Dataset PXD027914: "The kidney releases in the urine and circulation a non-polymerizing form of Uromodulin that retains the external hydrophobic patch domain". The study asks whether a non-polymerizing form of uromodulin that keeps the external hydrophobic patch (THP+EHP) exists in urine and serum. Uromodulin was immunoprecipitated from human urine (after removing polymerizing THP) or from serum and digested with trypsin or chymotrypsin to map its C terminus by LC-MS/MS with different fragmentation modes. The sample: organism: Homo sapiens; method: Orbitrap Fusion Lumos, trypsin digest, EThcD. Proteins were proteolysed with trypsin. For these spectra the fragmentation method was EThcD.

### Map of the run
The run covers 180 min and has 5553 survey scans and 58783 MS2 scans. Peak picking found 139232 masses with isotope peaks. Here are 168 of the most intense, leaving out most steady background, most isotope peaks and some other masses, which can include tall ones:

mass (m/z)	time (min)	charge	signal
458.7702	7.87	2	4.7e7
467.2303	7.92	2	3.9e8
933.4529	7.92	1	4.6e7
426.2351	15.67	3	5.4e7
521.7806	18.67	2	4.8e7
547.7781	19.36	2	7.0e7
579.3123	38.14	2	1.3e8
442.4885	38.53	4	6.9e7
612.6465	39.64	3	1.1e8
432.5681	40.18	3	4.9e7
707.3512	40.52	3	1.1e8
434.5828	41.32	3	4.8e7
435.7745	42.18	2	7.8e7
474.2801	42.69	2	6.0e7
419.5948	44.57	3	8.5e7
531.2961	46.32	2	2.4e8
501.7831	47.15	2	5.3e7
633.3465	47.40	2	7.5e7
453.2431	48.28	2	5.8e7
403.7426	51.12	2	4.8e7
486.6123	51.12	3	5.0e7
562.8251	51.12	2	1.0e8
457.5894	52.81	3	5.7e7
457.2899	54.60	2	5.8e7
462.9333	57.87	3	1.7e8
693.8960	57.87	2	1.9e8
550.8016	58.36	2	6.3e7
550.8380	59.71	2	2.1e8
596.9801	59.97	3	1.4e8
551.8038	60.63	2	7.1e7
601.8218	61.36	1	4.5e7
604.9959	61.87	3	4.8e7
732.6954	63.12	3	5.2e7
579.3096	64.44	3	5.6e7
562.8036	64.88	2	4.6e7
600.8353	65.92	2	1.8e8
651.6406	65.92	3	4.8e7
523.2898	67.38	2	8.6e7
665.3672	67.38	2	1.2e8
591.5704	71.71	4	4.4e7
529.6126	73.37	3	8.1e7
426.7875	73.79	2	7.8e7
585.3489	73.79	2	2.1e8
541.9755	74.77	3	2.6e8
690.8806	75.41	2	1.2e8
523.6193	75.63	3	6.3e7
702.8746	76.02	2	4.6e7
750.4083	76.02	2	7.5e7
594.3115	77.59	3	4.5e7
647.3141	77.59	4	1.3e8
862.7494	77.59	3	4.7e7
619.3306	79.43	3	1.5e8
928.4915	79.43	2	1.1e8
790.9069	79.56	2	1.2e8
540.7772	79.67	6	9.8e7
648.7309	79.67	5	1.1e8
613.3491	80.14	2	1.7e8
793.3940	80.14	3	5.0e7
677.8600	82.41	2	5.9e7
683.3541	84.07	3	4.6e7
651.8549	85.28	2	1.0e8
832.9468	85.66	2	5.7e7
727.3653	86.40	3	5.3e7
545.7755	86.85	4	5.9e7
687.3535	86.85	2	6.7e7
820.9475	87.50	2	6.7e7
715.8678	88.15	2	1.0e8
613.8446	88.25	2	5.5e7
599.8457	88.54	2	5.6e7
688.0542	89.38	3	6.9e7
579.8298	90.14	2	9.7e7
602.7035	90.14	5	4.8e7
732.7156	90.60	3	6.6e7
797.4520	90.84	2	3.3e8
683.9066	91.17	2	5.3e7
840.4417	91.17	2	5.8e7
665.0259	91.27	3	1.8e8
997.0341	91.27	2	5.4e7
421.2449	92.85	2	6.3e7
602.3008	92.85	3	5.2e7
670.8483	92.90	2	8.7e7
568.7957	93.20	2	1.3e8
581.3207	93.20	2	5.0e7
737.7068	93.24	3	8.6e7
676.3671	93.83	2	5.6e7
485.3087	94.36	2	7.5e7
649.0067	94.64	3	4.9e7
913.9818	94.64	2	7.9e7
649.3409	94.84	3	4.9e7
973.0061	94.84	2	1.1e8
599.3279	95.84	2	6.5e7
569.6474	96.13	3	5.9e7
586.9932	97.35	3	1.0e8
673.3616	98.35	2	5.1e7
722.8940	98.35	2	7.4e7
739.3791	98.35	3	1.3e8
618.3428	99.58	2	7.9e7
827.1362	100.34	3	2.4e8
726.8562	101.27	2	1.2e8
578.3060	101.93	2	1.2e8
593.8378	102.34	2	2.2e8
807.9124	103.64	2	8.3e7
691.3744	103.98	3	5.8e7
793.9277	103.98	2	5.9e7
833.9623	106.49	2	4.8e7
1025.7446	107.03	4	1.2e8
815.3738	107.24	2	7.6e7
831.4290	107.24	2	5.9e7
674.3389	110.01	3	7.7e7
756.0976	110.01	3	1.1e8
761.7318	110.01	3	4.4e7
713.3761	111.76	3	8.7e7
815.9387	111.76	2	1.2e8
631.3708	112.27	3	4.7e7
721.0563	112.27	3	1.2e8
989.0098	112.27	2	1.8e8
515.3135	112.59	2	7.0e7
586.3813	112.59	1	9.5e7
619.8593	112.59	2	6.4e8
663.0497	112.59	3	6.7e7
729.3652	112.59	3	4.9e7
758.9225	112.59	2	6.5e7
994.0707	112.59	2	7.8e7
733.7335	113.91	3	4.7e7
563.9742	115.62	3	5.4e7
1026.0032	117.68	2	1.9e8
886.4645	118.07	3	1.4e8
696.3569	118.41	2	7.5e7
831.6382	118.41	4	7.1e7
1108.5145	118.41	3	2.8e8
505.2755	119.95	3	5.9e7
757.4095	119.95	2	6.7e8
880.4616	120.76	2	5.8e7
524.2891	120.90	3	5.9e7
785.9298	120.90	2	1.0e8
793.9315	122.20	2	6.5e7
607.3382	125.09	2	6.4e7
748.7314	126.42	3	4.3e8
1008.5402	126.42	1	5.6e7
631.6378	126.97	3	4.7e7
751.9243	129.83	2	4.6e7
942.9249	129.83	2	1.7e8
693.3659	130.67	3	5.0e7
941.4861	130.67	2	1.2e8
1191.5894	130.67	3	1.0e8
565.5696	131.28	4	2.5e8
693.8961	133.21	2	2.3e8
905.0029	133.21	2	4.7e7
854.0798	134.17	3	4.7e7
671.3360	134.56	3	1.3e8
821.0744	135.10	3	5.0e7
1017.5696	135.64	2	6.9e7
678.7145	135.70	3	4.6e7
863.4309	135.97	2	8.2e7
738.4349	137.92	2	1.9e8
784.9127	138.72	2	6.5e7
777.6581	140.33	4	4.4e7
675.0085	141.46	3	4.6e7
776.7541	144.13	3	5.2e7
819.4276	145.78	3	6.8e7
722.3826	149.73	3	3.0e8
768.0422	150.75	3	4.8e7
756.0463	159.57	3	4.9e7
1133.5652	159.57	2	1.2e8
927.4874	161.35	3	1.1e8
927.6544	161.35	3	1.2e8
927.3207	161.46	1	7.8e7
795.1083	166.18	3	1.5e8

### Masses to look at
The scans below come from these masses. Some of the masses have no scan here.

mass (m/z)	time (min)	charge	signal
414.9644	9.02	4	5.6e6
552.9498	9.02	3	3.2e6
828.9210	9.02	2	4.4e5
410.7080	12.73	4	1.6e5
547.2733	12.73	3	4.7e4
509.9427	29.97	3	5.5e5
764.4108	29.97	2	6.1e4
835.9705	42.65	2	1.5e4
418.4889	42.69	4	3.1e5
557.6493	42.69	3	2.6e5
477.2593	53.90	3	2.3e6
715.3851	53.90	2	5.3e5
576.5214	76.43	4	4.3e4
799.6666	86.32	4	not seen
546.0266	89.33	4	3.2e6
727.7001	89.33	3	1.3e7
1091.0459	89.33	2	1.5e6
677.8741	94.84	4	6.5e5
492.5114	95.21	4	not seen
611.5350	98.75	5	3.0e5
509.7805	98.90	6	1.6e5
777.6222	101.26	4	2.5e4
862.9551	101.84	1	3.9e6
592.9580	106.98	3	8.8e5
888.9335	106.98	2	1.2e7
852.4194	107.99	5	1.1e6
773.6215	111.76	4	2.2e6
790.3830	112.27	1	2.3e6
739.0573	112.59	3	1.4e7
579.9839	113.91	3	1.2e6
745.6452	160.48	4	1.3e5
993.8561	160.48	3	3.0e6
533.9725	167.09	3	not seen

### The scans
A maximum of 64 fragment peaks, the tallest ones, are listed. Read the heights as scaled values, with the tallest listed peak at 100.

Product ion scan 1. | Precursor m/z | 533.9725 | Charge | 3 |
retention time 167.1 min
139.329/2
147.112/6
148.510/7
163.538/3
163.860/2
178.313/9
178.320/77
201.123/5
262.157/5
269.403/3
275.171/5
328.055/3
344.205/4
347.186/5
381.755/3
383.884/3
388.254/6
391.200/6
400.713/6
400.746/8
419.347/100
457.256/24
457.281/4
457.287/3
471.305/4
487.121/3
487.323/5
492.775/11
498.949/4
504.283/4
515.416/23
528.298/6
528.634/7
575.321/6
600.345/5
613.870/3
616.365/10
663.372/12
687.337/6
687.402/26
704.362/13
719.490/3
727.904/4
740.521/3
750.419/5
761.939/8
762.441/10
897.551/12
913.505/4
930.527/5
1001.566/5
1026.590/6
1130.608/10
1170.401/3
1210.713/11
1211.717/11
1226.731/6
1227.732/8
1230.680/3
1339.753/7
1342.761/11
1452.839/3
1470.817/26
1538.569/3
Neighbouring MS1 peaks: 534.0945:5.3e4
Proposed peptides:
  MLELAELLAEVLQK (confidence 99%)
Marked peaks: 1470.817 c13, 687.402 y6, 704.362 c6, 897.551 z8, 1211.717 z11+H, 1210.713 z11, 1342.761 c12, 1130.608 c10, 616.365 y5, 1227.732 y11 M+1, 400.746 y7^2+, 528.634 parent-NH3^3+ M+1, 1339.753 z12, 1026.590 z9, 1226.731 y11, 528.298 parent-NH3^3+, 388.254 y3, 391.200 c3, 575.321 c5, 687.337 b6, 147.112 y1, 600.345 z5, 262.157 c2, 275.171 y2, 1001.566 c9, 930.527 c8, 487.323 y4, 344.205 y6^2+, 471.305 z4, 913.505 b8, 504.283 c4, 1452.839 z13, 613.870 y11^2+, 457.287 y8^2+

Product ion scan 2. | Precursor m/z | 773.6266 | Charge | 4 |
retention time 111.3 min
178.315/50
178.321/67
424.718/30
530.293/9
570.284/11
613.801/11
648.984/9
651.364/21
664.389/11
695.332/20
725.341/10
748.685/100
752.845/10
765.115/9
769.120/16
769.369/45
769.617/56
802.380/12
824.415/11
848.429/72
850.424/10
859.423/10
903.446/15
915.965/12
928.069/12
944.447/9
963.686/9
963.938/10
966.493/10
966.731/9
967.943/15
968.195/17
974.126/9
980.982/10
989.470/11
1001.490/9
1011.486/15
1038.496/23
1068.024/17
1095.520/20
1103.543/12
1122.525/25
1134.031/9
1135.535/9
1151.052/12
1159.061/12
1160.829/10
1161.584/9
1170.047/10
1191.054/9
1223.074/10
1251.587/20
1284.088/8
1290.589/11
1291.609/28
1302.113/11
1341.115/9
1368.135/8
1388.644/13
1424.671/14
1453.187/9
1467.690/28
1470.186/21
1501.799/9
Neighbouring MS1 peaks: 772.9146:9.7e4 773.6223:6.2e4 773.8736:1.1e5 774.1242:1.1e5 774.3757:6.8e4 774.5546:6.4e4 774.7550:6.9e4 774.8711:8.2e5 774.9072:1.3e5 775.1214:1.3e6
Proposed peptides:
  QGKVPHC[+57.0215]DLSSYDVIIMDNAPSGTMLSR (confidence 90%)
Marked peaks: 748.685 b20^3+, 848.429 y8, 769.617 parent-NH3^4+ M+1, 769.369 parent-NH3^4+, 424.718 y8^2+, 1467.690 c27^2+, 1122.525 b10, 1038.496 c18^2+, 695.332 c12^2+, 1251.587 c23^2+, 1095.520 c19^2+, 769.120 parent-H2O^4+, 903.446 z9, 1388.644 c12-H, 802.380 c14^2+, 664.389 c6, 1302.113 c24^2+, 570.284 c10^2+, 824.415 c7, 613.801 c11^2+, 980.982 c17^2+, 752.845 c13^2+, 1134.031 y21-H2O^2+

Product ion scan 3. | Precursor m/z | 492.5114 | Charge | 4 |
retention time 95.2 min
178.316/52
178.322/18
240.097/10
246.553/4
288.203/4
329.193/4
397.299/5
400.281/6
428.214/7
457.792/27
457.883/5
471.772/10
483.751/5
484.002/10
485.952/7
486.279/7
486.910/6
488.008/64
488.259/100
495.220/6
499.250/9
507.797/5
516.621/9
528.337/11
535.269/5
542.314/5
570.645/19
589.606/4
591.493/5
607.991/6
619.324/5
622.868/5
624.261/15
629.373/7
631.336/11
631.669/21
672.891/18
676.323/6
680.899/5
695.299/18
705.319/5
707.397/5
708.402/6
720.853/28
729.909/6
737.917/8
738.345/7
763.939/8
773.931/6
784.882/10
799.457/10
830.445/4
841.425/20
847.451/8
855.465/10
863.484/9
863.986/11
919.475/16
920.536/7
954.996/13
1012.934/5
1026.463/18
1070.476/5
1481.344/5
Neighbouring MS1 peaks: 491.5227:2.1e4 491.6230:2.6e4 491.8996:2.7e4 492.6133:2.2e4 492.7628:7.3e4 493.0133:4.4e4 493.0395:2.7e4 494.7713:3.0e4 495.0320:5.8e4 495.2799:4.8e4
Proposed peptides:
  EQYGEAFLDKIEQIRK (confidence 99%)
Marked peaks: 488.259 parent-NH3^4+, 488.008 parent-H2O^4+, 720.853 c12^2+, 457.792 y7^2+, 841.425 c14^2+, 570.645 y14^3+, 695.299 c6, 672.891 z11^2+, 919.475 c15^2+, 624.261 c5, 528.337 z4, 855.465 y14^2+, 784.882 c13^2+, 240.097 b2-H2O, 847.451 z14^2+, 607.991 z15^3+, 495.220 c4, 773.931 y13^2+, 400.281 z3, 680.899 y11^2+, 1070.476 c9, 329.193 z5^2+, 288.203 z2+H

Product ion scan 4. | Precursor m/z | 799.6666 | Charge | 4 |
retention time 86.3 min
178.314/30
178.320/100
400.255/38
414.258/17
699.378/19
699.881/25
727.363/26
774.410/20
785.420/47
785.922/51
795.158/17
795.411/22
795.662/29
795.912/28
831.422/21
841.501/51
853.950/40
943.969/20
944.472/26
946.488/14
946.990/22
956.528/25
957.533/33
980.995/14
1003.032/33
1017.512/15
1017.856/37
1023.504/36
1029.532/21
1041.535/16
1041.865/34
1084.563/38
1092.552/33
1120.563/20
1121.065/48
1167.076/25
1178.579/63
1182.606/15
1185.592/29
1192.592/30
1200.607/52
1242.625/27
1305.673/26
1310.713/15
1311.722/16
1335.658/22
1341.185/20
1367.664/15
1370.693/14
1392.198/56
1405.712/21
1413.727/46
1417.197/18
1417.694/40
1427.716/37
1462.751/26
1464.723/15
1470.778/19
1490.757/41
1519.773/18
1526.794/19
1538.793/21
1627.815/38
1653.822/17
Proposed peptides:
  QAGIEASQVQYLNAHATSTPVGDKGELAAIR (confidence 99%)
Marked peaks: 1178.579 c23^2+, 1392.198 c27^2+, 785.922 z16^2+ M+1, 841.501 z8, 1121.065 c22^2+, 785.420 z16^2+, 1413.727 y27^2+, 1490.757 c14, 853.950 z17^2+, 1084.563 z21^2+, 1627.815 c15, 1017.856 z30^3+, 1427.716 c28^2+, 1092.552 c21^2+, 957.533 z9+H, 1003.032 z20^2+, 1192.592 c11, 795.662 parent-NH3^4+ M+1, 795.912 parent-NH3^4+ M+2, 1242.625 c24^2+, 944.472 c18^2+ M+1, 1305.673 c12, 956.528 z9, 699.881 z14^2+ M+1, 1335.658 c26^2+, 795.411 parent-NH3^4+, 946.990 z19^2+ M+1, 1029.532 c10, 1405.712 z27^2+, 1341.185 z26^2+, 943.969 c18^2+, 699.378 z14^2+, 1519.773 c30^2+, 795.158 parent-H2O^4+, 414.258 z4, 1311.722 z13+H, 1310.713 z13, 946.488 z19^2+

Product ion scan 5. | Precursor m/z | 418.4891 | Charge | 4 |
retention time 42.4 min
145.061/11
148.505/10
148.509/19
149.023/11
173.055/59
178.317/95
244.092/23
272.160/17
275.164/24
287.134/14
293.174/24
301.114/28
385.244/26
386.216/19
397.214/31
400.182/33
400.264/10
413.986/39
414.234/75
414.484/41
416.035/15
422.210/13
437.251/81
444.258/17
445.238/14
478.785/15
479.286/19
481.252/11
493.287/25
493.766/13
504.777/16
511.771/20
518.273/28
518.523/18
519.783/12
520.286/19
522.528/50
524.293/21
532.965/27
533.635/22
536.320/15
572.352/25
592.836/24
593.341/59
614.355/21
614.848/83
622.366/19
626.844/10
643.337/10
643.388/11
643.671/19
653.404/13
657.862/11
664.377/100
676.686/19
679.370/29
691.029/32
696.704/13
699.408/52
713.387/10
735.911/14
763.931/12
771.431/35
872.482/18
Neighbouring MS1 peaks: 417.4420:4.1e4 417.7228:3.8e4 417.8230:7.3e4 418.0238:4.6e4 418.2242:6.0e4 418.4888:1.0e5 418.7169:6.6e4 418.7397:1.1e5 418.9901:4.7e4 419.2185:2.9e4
Proposed peptides:
  QEAVLKEGIDKELAK (confidence 95%)
  QDAILKEGIDKELAK (confidence 5%)
Different peptides fit this precursor.
Marked peaks for the first candidate: 614.848 c11^2+, 437.251 y8^2+, 414.234 parent-NH3^4+, 699.408 z13^2+, 414.484 parent-NH3^4+ M+1, 413.986 parent-H2O^4+, 771.431 c14^2+, 679.370 c12^2+, 493.287 c9^2+, 572.352 z5, 614.355 z11^2+, 622.366 y11^2+, 872.482 c8, 444.258 z4, 445.238 c4, 735.911 c13^2+, 493.766 z9^2+, 763.931 z14^2+

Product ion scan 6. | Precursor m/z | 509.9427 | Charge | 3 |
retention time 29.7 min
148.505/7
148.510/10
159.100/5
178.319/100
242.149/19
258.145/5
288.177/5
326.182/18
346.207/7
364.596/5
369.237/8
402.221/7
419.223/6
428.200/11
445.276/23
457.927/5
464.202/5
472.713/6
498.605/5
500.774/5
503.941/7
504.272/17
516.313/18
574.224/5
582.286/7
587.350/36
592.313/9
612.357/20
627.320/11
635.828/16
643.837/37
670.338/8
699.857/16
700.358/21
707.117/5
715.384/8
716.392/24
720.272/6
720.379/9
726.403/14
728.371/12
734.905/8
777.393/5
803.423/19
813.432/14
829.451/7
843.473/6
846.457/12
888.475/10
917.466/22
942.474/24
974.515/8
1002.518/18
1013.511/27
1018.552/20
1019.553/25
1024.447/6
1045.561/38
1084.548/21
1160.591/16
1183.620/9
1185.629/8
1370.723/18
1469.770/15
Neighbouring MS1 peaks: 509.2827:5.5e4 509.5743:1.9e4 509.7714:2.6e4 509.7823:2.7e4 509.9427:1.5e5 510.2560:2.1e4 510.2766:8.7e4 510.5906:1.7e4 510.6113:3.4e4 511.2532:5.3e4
Proposed peptides:
  LQSVAAESNKDLPR (confidence 99%)
Marked peaks: 1045.561 c10, 643.837 y12^2+, 587.350 c6, 1013.511 z9, 716.392 c7, 942.474 z8, 445.276 c4, 917.466 c9, 1084.548 z10, 700.358 z13^2+ M+1, 612.357 z5, 803.423 c8, 242.149 b2, 516.313 c5, 1370.723 c13, 699.857 z13^2+, 635.828 z12^2+, 1160.591 c11, 813.432 z7, 726.403 z6, 592.313 z11^2+, 1183.620 z11, 369.237 z3, 715.384 c7-H, 503.941 parent-H2O^3+, 346.207 c3, 829.451 y7, 258.145 int. SVA, 159.100 z1

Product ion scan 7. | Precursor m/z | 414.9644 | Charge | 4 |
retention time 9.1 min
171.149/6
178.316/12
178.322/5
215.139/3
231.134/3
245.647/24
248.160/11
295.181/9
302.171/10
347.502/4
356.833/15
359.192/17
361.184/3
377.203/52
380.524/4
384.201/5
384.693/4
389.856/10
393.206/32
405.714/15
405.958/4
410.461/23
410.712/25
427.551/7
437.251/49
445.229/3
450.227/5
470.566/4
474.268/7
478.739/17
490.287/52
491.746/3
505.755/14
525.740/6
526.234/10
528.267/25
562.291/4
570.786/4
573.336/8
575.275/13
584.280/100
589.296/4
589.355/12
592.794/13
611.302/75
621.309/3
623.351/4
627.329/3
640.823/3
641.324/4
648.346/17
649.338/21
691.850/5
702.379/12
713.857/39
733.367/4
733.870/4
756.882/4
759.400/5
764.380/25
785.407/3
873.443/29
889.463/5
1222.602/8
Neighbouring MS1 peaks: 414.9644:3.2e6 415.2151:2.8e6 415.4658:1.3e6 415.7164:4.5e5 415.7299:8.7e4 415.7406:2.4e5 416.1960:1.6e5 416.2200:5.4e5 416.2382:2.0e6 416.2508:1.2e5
Proposed peptides:
  QYKNPHNGEVIETK (confidence 99%)
Marked peaks: 584.280 b10^2+, 611.302 z11^2+, 490.287 y4, 377.203 y3, 437.251 c3, 713.857 c12^2+, 393.206 c6^2+, 873.443 z8, 764.380 c13^2+, 410.712 parent-NH3^4+, 245.647 y4^2+, 410.461 parent-H2O^4+, 649.338 c11^2+, 359.192 y3-H2O, 478.739 c8^2+, 648.346 c5, 356.833 b9^3+, 505.755 z9^2+, 575.275 b10-H2O^2+, 592.794 c10^2+, 589.355 y5, 702.379 z6, 248.160 y2, 389.856 b10^3+, 526.234 b9-NH3^2+, 295.181 y5^2+, 573.336 z5, 1222.602 z11+H, 474.268 z4, 427.551 b11^3+, 525.740 b9-H2O^2+, 889.463 y8, 450.227 c7^2+, 759.400 z7, 641.324 b11^2+ M+1, 562.291 y10^2+, 756.882 z13^2+, 384.693 b6^2+, 470.566 b12^3+, 361.184 z3, 640.823 b11^2+, 785.407 c6, 231.134 y2-NH3

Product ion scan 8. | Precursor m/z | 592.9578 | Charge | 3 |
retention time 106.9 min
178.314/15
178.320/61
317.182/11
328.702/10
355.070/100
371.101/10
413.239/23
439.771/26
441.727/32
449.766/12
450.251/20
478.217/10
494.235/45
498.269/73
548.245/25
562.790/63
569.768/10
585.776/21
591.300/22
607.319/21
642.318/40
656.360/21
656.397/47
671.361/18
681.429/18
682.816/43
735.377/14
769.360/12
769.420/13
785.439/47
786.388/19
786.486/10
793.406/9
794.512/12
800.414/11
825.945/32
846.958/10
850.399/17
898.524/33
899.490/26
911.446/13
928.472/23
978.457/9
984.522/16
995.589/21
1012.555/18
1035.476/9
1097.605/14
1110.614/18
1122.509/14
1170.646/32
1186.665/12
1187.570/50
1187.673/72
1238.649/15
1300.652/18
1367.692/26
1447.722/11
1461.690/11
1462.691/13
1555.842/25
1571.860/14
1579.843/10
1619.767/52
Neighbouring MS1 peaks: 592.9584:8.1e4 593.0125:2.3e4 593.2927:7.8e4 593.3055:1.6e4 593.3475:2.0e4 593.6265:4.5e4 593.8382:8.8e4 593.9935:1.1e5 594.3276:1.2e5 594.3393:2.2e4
Proposed peptides:
  LADLPESGQMQLFDGR (confidence 99%)
Marked peaks: 1619.767 c15, 1187.570 c11, 494.235 y4, 682.816 y12^2+, 928.472 c9, 413.239 b4, 591.300 z5, 607.319 y5, 656.360 c6, 1300.652 c12, 850.399 z7, 1122.509 z10, 735.377 y6, 1462.691 z13+H, 911.446 b9, 1461.690 z13, 800.414 c8, 317.182 c3, 1447.722 c13, 569.768 y10^2+, 478.217 z4, 978.457 z8, 1035.476 z9

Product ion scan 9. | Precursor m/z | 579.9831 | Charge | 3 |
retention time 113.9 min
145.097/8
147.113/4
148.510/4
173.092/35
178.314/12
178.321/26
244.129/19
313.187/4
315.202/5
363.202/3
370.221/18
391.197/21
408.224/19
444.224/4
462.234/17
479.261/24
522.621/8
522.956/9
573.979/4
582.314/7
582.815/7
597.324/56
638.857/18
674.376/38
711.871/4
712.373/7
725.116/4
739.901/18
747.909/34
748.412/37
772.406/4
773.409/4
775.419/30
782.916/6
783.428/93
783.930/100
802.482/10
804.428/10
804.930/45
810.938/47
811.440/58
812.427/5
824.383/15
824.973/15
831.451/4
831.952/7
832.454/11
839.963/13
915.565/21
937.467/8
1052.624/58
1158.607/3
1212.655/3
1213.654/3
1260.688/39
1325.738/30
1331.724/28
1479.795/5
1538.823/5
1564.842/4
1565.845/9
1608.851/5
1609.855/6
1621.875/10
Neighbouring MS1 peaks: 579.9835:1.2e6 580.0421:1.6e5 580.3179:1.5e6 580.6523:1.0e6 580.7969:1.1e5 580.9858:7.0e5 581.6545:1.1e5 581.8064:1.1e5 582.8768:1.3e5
Proposed peptides:
  TAAFALPILHC[+57.0215]IDPAK (confidence 99%)
Marked peaks: 783.930 y14^2+ M+1, 783.428 y14^2+, 1052.624 c10, 811.440 z15^2+ M+1, 810.938 z15^2+, 804.930 c15^2+, 1260.688 z11, 674.376 y12^2+, 748.412 y13^2+ M+1, 173.092 b2, 747.909 y13^2+, 775.419 z14^2+, 1325.738 c12, 1331.724 z12, 479.261 c5, 391.197 b4, 915.565 c9, 408.224 c4, 244.129 b3, 638.857 y11^2+, 739.901 z13^2+, 462.234 b5, 824.383 z7, 802.482 c8, 1621.875 z15+H, 522.956 y14^3+ M+1, 1565.845 y14, 522.621 y14^3+, 937.467 z8, 145.097 a2, 582.815 y10^2+ M+1, 712.373 b13^2+, 582.314 y10^2+, 1609.855 c15 M+1, 1608.851 c15, 315.202 y3, 1479.795 z13+H, 573.979 parent-H2O^3+, 444.224 b5-H2O, 147.113 y1, 1213.654 c11 M+1, 1212.655 c11, 363.202 a4

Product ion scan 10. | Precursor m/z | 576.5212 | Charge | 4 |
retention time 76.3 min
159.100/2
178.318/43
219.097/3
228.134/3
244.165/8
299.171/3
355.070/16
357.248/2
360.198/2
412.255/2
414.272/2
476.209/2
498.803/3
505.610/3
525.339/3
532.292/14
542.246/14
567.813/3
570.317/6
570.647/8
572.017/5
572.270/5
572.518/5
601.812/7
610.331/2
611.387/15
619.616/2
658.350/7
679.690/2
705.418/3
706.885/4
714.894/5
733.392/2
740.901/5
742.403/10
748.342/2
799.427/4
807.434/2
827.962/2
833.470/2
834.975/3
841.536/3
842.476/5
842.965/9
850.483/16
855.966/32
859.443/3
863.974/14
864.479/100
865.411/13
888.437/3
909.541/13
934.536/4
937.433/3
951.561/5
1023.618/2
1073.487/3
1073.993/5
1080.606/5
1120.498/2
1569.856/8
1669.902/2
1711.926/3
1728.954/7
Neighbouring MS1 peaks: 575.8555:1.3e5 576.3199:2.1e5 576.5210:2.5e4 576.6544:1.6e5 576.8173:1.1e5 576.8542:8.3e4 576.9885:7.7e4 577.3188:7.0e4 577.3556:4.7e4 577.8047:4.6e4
Proposed peptides: unassigned

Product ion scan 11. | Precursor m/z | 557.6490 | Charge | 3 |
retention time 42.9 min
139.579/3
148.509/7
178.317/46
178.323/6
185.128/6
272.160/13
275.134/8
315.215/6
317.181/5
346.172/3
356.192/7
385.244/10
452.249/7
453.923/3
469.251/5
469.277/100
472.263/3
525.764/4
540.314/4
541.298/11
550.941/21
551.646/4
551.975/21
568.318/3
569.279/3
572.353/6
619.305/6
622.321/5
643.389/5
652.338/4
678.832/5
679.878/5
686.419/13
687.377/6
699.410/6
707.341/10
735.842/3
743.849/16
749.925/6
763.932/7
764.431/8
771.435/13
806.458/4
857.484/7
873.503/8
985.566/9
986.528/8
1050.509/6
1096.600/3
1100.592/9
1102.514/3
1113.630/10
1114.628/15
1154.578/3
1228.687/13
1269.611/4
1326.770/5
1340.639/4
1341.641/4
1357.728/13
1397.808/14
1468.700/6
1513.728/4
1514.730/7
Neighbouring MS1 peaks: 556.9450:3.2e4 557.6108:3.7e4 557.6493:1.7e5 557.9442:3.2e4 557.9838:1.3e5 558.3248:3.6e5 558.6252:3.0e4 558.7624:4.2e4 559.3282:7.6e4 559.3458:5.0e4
The same neutral mass as scan 5, in a different charge state and at about the same time. Recurring here: scan 5's c14^2+, z5, z13^2+ and z14^2+.
Proposed peptides:
  QEAVLKEGIDKELAK (confidence 99%)
Marked peaks: 551.975 parent-NH3^3+, 1114.628 z10, 1397.808 z13, 771.435 c14^2+, 1228.687 c11, 1357.728 c12, 686.419 c6, 541.298 b5, 985.566 c9, 1100.592 c10, 764.431 z14^2+ M+1, 986.528 z9, 873.503 y8, 275.134 c2, 857.484 z8, 763.932 z14^2+, 699.410 z13^2+, 687.377 z6, 572.353 z5, 315.215 z3, 1326.770 z12, 551.646 parent-H2O^3+, 346.172 c3

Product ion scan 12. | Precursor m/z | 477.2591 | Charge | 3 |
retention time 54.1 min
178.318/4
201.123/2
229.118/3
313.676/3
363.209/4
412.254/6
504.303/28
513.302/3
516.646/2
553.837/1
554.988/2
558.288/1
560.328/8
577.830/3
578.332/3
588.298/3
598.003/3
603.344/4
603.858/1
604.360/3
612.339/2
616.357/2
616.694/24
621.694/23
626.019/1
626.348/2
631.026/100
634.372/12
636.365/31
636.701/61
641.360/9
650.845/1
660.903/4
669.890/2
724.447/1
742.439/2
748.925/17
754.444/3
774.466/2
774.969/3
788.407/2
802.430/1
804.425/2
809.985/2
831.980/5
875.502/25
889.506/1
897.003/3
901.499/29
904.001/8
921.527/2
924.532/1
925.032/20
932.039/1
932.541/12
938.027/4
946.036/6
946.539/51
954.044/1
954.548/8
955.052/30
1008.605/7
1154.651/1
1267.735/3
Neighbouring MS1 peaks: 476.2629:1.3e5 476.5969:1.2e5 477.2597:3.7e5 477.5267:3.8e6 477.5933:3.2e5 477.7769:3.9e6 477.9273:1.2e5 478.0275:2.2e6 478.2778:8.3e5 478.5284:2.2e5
Proposed peptides:
  MRPLQVFANPEK (confidence 85%)
Marked peaks: 363.209 b6^2+, 313.676 b5^2+, 626.348 b5, 804.425 y7, 788.407 z7, 742.439 c6, 650.845 c11^2+, 558.288 y5, 889.506 c7

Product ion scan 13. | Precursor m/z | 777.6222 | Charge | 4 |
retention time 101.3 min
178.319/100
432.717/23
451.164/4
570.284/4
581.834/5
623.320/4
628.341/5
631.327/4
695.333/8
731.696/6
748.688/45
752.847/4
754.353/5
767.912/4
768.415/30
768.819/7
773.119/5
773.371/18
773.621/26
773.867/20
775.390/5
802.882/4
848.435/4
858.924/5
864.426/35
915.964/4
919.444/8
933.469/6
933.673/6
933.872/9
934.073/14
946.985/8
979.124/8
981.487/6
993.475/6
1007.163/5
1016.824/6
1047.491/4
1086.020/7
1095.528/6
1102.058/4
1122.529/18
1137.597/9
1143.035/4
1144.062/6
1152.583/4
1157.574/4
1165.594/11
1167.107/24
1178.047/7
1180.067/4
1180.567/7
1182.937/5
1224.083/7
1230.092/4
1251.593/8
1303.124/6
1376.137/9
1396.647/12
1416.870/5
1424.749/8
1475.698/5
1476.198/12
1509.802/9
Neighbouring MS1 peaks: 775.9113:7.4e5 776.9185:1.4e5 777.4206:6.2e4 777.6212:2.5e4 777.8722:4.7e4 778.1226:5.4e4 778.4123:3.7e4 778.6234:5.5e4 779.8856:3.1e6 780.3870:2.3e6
Against scan 2, this peptide measures about 15.98 Da heavier. Shared peaks include that scan's b10, b20^3+, c10^2+, c12^2+, c13^2+, c19^2+ and c23^2+. Moved by the same mass, divided by the ion's charge: that scan's c27^2+ to 1475.698, y8 to 864.426, y8^2+ to 432.717, z9 to 919.444.
Proposed peptides:
  QGKVPHC[+57.0215]DLSSYDVIIMDNAPSGTM[+15.9949]LSR (confidence 90%)
Marked peaks: 748.688 b20^3+, 864.426 y8, 773.621 parent-NH3^4+ M+1, 432.717 y8^2+, 773.867 parent-NH3^4+ M+2, 773.371 parent-NH3^4+, 1122.529 b10, 1476.198 c27^2+ M+1, 919.444 z9, 1251.593 c23^2+, 695.333 c12^2+, 1095.528 c19^2+, 993.475 y18^2+, 858.924 c15^2+, 773.119 parent-H2O^4+, 1475.698 c27^2+, 1143.035 z21^2+, 752.847 c13^2+, 623.320 y5, 570.284 c10^2+

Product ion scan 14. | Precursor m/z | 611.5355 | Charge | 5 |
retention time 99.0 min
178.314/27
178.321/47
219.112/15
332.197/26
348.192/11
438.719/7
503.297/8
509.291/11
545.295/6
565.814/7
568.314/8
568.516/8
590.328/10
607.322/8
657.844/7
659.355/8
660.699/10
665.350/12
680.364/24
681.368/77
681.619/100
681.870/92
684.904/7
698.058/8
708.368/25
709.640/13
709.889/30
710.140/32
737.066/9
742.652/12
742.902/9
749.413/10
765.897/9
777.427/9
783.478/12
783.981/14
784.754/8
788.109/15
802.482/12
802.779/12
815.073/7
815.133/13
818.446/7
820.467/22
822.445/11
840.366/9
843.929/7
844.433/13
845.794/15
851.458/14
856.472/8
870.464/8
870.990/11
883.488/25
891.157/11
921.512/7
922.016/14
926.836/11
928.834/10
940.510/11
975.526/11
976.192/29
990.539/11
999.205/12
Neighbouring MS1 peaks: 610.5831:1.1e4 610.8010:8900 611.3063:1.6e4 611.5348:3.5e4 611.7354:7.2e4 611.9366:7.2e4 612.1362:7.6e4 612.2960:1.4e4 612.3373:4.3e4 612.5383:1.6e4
Proposed peptides:
  AFLPGSLVDVRPVRDTTHLEGKELEFK (confidence 99%)
Marked peaks: 332.197 b3, 708.368 z12^2+, 883.488 c24^3+, 680.364 z17^3+, 820.467 c15^2+, 845.794 c23^3+, 219.112 b2, 922.016 c17^2+ M+1, 851.458 z22^3+, 844.433 z14^2+ M+1, 802.779 c22^3+, 665.350 y5, 802.482 c8, 940.510 z25^3+, 822.445 z21^3+, 975.526 c26^3+, 870.990 c16^2+, 590.328 c6, 777.427 z6, 698.058 c19^3+, 607.322 z10^2+, 503.297 c5, 870.464 z23^3+, 784.754 z20^3+, 657.844 z11^2+, 684.904 c13^2+, 921.512 c17^2+, 843.929 z14^2+, 545.295 y24^5+

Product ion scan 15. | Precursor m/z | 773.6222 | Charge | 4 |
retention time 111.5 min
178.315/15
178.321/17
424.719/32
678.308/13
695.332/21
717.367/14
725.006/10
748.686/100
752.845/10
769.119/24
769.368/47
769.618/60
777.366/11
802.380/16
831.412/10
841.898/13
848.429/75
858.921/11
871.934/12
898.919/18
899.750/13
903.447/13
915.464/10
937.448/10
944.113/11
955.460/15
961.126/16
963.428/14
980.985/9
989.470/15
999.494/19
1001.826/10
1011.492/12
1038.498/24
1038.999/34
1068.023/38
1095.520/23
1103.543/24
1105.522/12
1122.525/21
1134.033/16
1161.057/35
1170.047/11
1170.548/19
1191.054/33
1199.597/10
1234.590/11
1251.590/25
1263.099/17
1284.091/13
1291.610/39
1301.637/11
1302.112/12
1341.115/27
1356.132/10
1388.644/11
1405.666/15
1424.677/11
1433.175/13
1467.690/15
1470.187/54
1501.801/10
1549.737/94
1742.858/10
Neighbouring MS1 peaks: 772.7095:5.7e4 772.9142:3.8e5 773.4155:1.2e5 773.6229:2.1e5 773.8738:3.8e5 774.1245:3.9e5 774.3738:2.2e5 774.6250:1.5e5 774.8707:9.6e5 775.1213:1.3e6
Same precursor as scan 2 and at about the same time. Shared peaks include scan 2's c18^2+, c19^2+, c23^2+, c24^2+, c27^2+, y8, y8^2+ and z9.
Proposed peptides:
  QGKVPHC[+57.0215]DLSSYDVIIMDNAPSGTMLSR (confidence 99%)
Marked peaks: 748.686 b20^3+, 848.429 y8, 769.618 parent-NH3^4+ M+1, 769.368 parent-NH3^4+, 1038.999 c18^2+ M+1, 424.719 y8^2+, 1251.590 c23^2+, 769.119 parent-H2O^4+, 1038.498 c18^2+, 1095.520 c19^2+, 695.332 c12^2+, 802.380 c14^2+, 1134.033 y21-H2O^2+, 1467.690 c27^2+, 678.308 b12-NH3^2+, 903.447 z9, 841.898 b15-NH3^2+, 1302.112 c24^2+, 944.113 b26^3+, 1388.644 c12-H, 858.921 c15^2+, 752.845 c13^2+, 915.464 c16^2+, 725.006 b19^3+, 980.985 c17^2+

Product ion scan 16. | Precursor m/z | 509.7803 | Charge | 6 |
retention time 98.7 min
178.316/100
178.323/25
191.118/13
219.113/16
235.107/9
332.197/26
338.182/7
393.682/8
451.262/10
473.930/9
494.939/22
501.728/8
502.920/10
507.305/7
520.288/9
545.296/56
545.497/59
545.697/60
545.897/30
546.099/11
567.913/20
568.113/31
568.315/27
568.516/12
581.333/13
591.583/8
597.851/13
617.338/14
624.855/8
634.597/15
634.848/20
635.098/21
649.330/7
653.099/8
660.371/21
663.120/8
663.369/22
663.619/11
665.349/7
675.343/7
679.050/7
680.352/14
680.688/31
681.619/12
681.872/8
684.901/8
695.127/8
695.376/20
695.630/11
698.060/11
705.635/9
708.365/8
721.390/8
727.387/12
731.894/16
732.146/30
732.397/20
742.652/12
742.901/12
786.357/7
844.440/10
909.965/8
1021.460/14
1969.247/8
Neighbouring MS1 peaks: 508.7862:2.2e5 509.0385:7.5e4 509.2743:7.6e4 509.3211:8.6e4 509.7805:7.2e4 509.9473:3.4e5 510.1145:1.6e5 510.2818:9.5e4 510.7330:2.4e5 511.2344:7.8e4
The same neutral mass as scan 14, in a different charge state and at about the same time. Shared peaks include that scan's b2, b3, c13^2+, c19^3+, y5 and z12^2+.
Proposed peptides:
  AFLPGSLVDVRPVRDTTHLEGKELEFK (confidence 90%)
Marked peaks: 332.197 b3, 660.371 c18^3+, 219.113 b2, 191.118 a2, 698.060 c19^3+, 520.288 z4, 684.901 c13^2+, 708.365 z12^2+, 665.349 y5, 649.330 z5

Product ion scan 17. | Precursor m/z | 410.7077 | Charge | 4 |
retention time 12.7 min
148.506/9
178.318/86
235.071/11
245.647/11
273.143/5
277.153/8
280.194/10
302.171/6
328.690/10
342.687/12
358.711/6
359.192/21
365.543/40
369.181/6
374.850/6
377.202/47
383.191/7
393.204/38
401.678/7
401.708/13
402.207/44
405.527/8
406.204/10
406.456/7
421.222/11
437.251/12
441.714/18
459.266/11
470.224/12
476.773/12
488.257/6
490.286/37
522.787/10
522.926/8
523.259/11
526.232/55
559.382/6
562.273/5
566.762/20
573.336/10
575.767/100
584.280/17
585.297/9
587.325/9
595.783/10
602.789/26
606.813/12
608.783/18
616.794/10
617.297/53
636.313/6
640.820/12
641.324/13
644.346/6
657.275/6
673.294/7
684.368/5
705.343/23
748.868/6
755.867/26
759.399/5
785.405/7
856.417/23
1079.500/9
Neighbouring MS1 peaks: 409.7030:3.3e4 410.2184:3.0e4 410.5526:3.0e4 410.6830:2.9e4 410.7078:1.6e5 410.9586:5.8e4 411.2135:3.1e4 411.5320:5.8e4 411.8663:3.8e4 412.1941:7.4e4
Compared with scan 7, this peptide measures about 17.03 Da lighter. Recurring here: scan 7's y3, y4, y4^2+, z5 and z7. Shifted by that mass, divided by the ion's charge: that scan's b10^2+ to 575.767, c7^2+ to 441.714, c8^2+ to 470.224, c10^2+ to 584.280, c11^2+ to 640.820.
Proposed peptides:
  [-17.0265]-QYKNPHNGEVIETK (confidence 99%)
Marked peaks: 575.767 b10^2+, 526.232 b9^2+, 377.202 y3, 490.286 y4, 755.867 c13^2+, 705.343 c12^2+, 359.192 y3-H2O, 566.762 b10-H2O^2+, 441.714 c7^2+, 584.280 c10^2+, 641.324 c11^2+ M+1, 640.820 c11^2+, 470.224 c8^2+, 245.647 y4^2+, 406.204 parent-H2O^4+, 573.336 z5, 406.456 parent-H2O^4+ M+1, 759.399 z7

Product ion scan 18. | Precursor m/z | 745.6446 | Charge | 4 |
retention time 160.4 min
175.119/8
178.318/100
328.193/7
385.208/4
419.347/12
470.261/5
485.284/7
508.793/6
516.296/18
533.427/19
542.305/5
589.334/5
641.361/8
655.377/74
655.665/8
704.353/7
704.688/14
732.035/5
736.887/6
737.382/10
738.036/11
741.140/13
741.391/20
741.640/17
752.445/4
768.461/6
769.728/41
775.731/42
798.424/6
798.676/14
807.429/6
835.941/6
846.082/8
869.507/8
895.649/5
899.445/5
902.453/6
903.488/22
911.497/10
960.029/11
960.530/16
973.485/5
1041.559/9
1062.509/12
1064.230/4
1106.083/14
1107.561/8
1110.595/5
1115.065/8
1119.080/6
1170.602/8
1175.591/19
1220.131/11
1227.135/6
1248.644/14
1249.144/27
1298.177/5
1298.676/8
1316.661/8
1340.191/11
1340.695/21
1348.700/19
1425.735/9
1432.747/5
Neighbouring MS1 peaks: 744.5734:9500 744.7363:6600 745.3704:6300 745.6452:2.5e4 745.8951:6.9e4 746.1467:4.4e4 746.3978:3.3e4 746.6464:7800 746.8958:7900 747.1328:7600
Proposed peptides:
  LNGEPLEEYLKPVGGGYFFTLPGVTGPK (confidence 99%)
Marked peaks: 655.377 y7, 1249.144 c23^2+ M+1, 903.488 z18^2+, 1340.695 b25^2+ M+1, 741.391 parent-H2O^4+ M+1, 1348.700 c25^2+, 1175.591 c10, 741.640 parent-H2O^4+ M+2, 960.530 z19^2+ M+1, 1248.644 c23^2+, 1106.083 z21^2+, 741.140 parent-H2O^4+, 1062.509 c9, 1340.191 b25^2+, 1220.131 c22^2+, 960.029 z19^2+, 911.497 y18^2+, 1041.559 z20^2+, 1425.735 c27^2+, 869.507 y9, 641.361 c6, 1298.676 c24^2+ M+1, 1115.065 c20^2+, 1170.602 z22^2+, 328.193 y7^2+, 485.284 z5, 768.461 y8, 807.429 c15^2+, 835.941 c16^2+, 508.793 y10^2+, 542.305 z6, 973.485 b18-H2O^2+, 899.445 c8, 1298.177 c24^2+, 752.445 z8, 385.208 y4-NH3

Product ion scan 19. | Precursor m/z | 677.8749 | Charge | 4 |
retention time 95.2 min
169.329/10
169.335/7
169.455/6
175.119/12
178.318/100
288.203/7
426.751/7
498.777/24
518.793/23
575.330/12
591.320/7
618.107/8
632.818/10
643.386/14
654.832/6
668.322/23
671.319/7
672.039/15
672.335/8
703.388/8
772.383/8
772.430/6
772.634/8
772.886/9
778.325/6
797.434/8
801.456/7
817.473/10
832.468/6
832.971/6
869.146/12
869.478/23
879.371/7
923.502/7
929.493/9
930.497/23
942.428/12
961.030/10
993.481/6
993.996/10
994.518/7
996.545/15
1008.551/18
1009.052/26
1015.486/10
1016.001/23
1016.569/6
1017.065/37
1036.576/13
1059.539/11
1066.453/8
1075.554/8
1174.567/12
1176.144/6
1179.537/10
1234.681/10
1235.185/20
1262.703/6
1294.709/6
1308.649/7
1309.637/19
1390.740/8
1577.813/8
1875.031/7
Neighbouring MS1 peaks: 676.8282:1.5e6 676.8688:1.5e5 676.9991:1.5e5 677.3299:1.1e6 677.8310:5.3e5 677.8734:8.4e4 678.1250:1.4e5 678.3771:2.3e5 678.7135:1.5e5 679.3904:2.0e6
Proposed peptides:
  SHLVVLGNAAHSLHPIAGQGFNLSLR (confidence 90%)
Marked peaks: 869.478 z25^3+ M+1, 1235.185 z24^2+ M+1, 869.146 z25^3+, 175.119 y1, 1234.681 z24^2+, 797.434 z15^2+, 288.203 y2, 832.971 c16^2+ M+1, 1176.144 c23^2+, 832.468 c16^2+
Probable second peptide in the scan: YDEELQTWLR [z=2] - 575.330 y4, 703.388 y5, 778.325 b6, 879.371 b7

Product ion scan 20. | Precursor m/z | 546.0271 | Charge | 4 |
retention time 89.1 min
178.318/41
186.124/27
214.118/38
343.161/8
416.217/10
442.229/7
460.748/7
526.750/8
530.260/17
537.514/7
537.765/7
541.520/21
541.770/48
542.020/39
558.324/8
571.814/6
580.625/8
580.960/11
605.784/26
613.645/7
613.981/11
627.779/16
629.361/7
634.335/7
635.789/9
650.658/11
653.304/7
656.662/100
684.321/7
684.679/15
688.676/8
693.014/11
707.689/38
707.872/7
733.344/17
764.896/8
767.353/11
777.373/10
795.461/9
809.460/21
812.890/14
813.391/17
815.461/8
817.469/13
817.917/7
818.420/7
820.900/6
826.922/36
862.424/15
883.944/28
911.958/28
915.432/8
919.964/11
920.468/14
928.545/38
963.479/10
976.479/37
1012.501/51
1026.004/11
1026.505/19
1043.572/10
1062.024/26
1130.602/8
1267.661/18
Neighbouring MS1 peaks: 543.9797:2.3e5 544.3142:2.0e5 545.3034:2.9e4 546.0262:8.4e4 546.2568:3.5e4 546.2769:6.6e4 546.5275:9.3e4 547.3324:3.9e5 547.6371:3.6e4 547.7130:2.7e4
Proposed peptides:
  NVEVVAVSIDSHFTHNAWR (confidence 99%)
Marked peaks: 656.662 y17^3+, 1012.501 c18^2+, 541.770 parent-NH3^4+, 542.020 parent-NH3^4+ M+1, 214.118 b2, 928.545 c9, 976.479 z17^2+, 826.922 c15^2+, 911.958 z16^2+, 883.944 c16^2+, 186.124 a2, 541.520 parent-H2O^4+, 1026.505 z18^2+ M+1, 1267.661 c12, 813.391 z14^2+ M+1, 530.260 z4, 627.779 z10^2+, 862.424 z15^2+, 920.468 y16^2+ M+1, 812.890 z14^2+, 767.353 y6-NH3, 613.981 y16^3+ M+1, 1026.004 z18^2+, 580.960 y15^3+ M+1, 919.964 y16^2+, 416.217 z3, 777.373 z13^2+, 1043.572 c10, 635.789 y10^2+, 1130.602 c11, 915.432 z7, 558.324 c5, 580.625 y15^3+, 343.161 b3, 815.461 c8, 526.750 z8^2+, 629.361 c6, 634.335 c12^2+, 707.872 c13^2+, 442.229 b4, 684.321 z11^2+, 613.645 y16^3+, 820.900 y14^2+

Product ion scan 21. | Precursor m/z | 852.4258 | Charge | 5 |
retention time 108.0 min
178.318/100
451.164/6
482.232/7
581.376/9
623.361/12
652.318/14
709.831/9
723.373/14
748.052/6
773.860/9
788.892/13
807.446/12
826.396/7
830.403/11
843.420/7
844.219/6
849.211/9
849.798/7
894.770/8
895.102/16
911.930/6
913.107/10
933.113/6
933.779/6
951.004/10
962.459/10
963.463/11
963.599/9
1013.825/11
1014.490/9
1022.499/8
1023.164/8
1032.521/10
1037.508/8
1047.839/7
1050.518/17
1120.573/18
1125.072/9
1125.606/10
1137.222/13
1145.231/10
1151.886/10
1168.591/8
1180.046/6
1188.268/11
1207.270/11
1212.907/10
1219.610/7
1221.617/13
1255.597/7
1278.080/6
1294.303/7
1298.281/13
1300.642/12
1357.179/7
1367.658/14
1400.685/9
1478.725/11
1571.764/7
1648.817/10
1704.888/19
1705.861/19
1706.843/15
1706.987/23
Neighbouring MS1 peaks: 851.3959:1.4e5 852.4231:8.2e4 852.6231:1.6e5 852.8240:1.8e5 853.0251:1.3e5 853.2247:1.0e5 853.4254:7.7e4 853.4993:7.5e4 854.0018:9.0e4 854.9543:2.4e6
Proposed peptides:
  VIHAGQSPDPTTGALMPPIYANSTYLQDSPGVHKGFDYGR (confidence 90%)
Marked peaks: 1120.573 c11, 895.102 y24^3+ M+1, 652.318 z12^2+, 723.373 b15^2+, 1367.658 c39^3+, 1298.281 z37^3+, 788.892 b16^2+, 1221.617 c12, 807.446 c8, 1300.642 c25^2+, 623.361 c6, 963.463 z8, 830.403 z15^2+, 1478.725 c28^2+, 1648.817 c32^2+, 951.004 c19^2+, 1145.231 c33^3+, 1212.907 z34^3+, 962.459 z17^2+, 773.860 z14^2+, 709.831 z13^2+, 1125.072 c22^2+, 894.770 y24^3+, 1168.591 c23^2+, 1357.179 c26^2+, 826.396 z7, 1255.597 z35^3+, 1294.303 c37^3+, 482.232 z8^2+, 933.113 z25^3+, 1180.046 z21^2+, 911.930 z16^2+

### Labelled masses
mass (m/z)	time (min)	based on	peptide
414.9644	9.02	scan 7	QYKNPHNGEVIETK
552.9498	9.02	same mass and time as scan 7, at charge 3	QYKNPHNGEVIETK
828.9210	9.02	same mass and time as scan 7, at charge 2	QYKNPHNGEVIETK
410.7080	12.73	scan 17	[-17.0265]-QYKNPHNGEVIETK
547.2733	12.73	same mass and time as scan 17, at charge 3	[-17.0265]-QYKNPHNGEVIETK
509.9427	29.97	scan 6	LQSVAAESNKDLPR
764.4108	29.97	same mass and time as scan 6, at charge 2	LQSVAAESNKDLPR
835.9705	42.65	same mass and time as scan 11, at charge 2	QEAVLKEGIDKELAK
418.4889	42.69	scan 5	QEAVLKEGIDKELAK
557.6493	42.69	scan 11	QEAVLKEGIDKELAK
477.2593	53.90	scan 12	MRPLQVFANPEK
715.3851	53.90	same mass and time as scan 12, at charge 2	MRPLQVFANPEK
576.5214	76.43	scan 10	unlabelled
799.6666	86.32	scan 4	QAGIEASQVQYLNAHATSTPVGDKGELAAIR
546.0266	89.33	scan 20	NVEVVAVSIDSHFTHNAWR
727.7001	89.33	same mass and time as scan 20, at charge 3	NVEVVAVSIDSHFTHNAWR
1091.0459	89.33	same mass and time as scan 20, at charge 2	NVEVVAVSIDSHFTHNAWR
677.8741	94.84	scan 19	SHLVVLGNAAHSLHPIAGQGFNLSLR
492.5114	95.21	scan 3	EQYGEAFLDKIEQIRK
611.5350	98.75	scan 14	AFLPGSLVDVRPVRDTTHLEGKELEFK
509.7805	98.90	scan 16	AFLPGSLVDVRPVRDTTHLEGKELEFK
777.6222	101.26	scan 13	QGKVPHC[+57.0215]DLSSYDVIIMDNAPSGTM[+15.9949]LSR
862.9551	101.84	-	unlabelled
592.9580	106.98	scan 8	LADLPESGQMQLFDGR
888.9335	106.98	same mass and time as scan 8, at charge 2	LADLPESGQMQLFDGR
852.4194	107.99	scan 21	VIHAGQSPDPTTGALMPPIYANSTYLQDSPGVHKGFDYGR
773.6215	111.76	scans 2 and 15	QGKVPHC[+57.0215]DLSSYDVIIMDNAPSGTMLSR
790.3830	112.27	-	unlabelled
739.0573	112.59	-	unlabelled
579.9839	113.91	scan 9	TAAFALPILHC[+57.0215]IDPAK
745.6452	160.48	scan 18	LNGEPLEEYLKPVGGGYFFTLPGVTGPK
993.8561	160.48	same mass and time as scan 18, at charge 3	LNGEPLEEYLKPVGGGYFFTLPGVTGPK
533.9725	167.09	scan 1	MLELAELLAEVLQK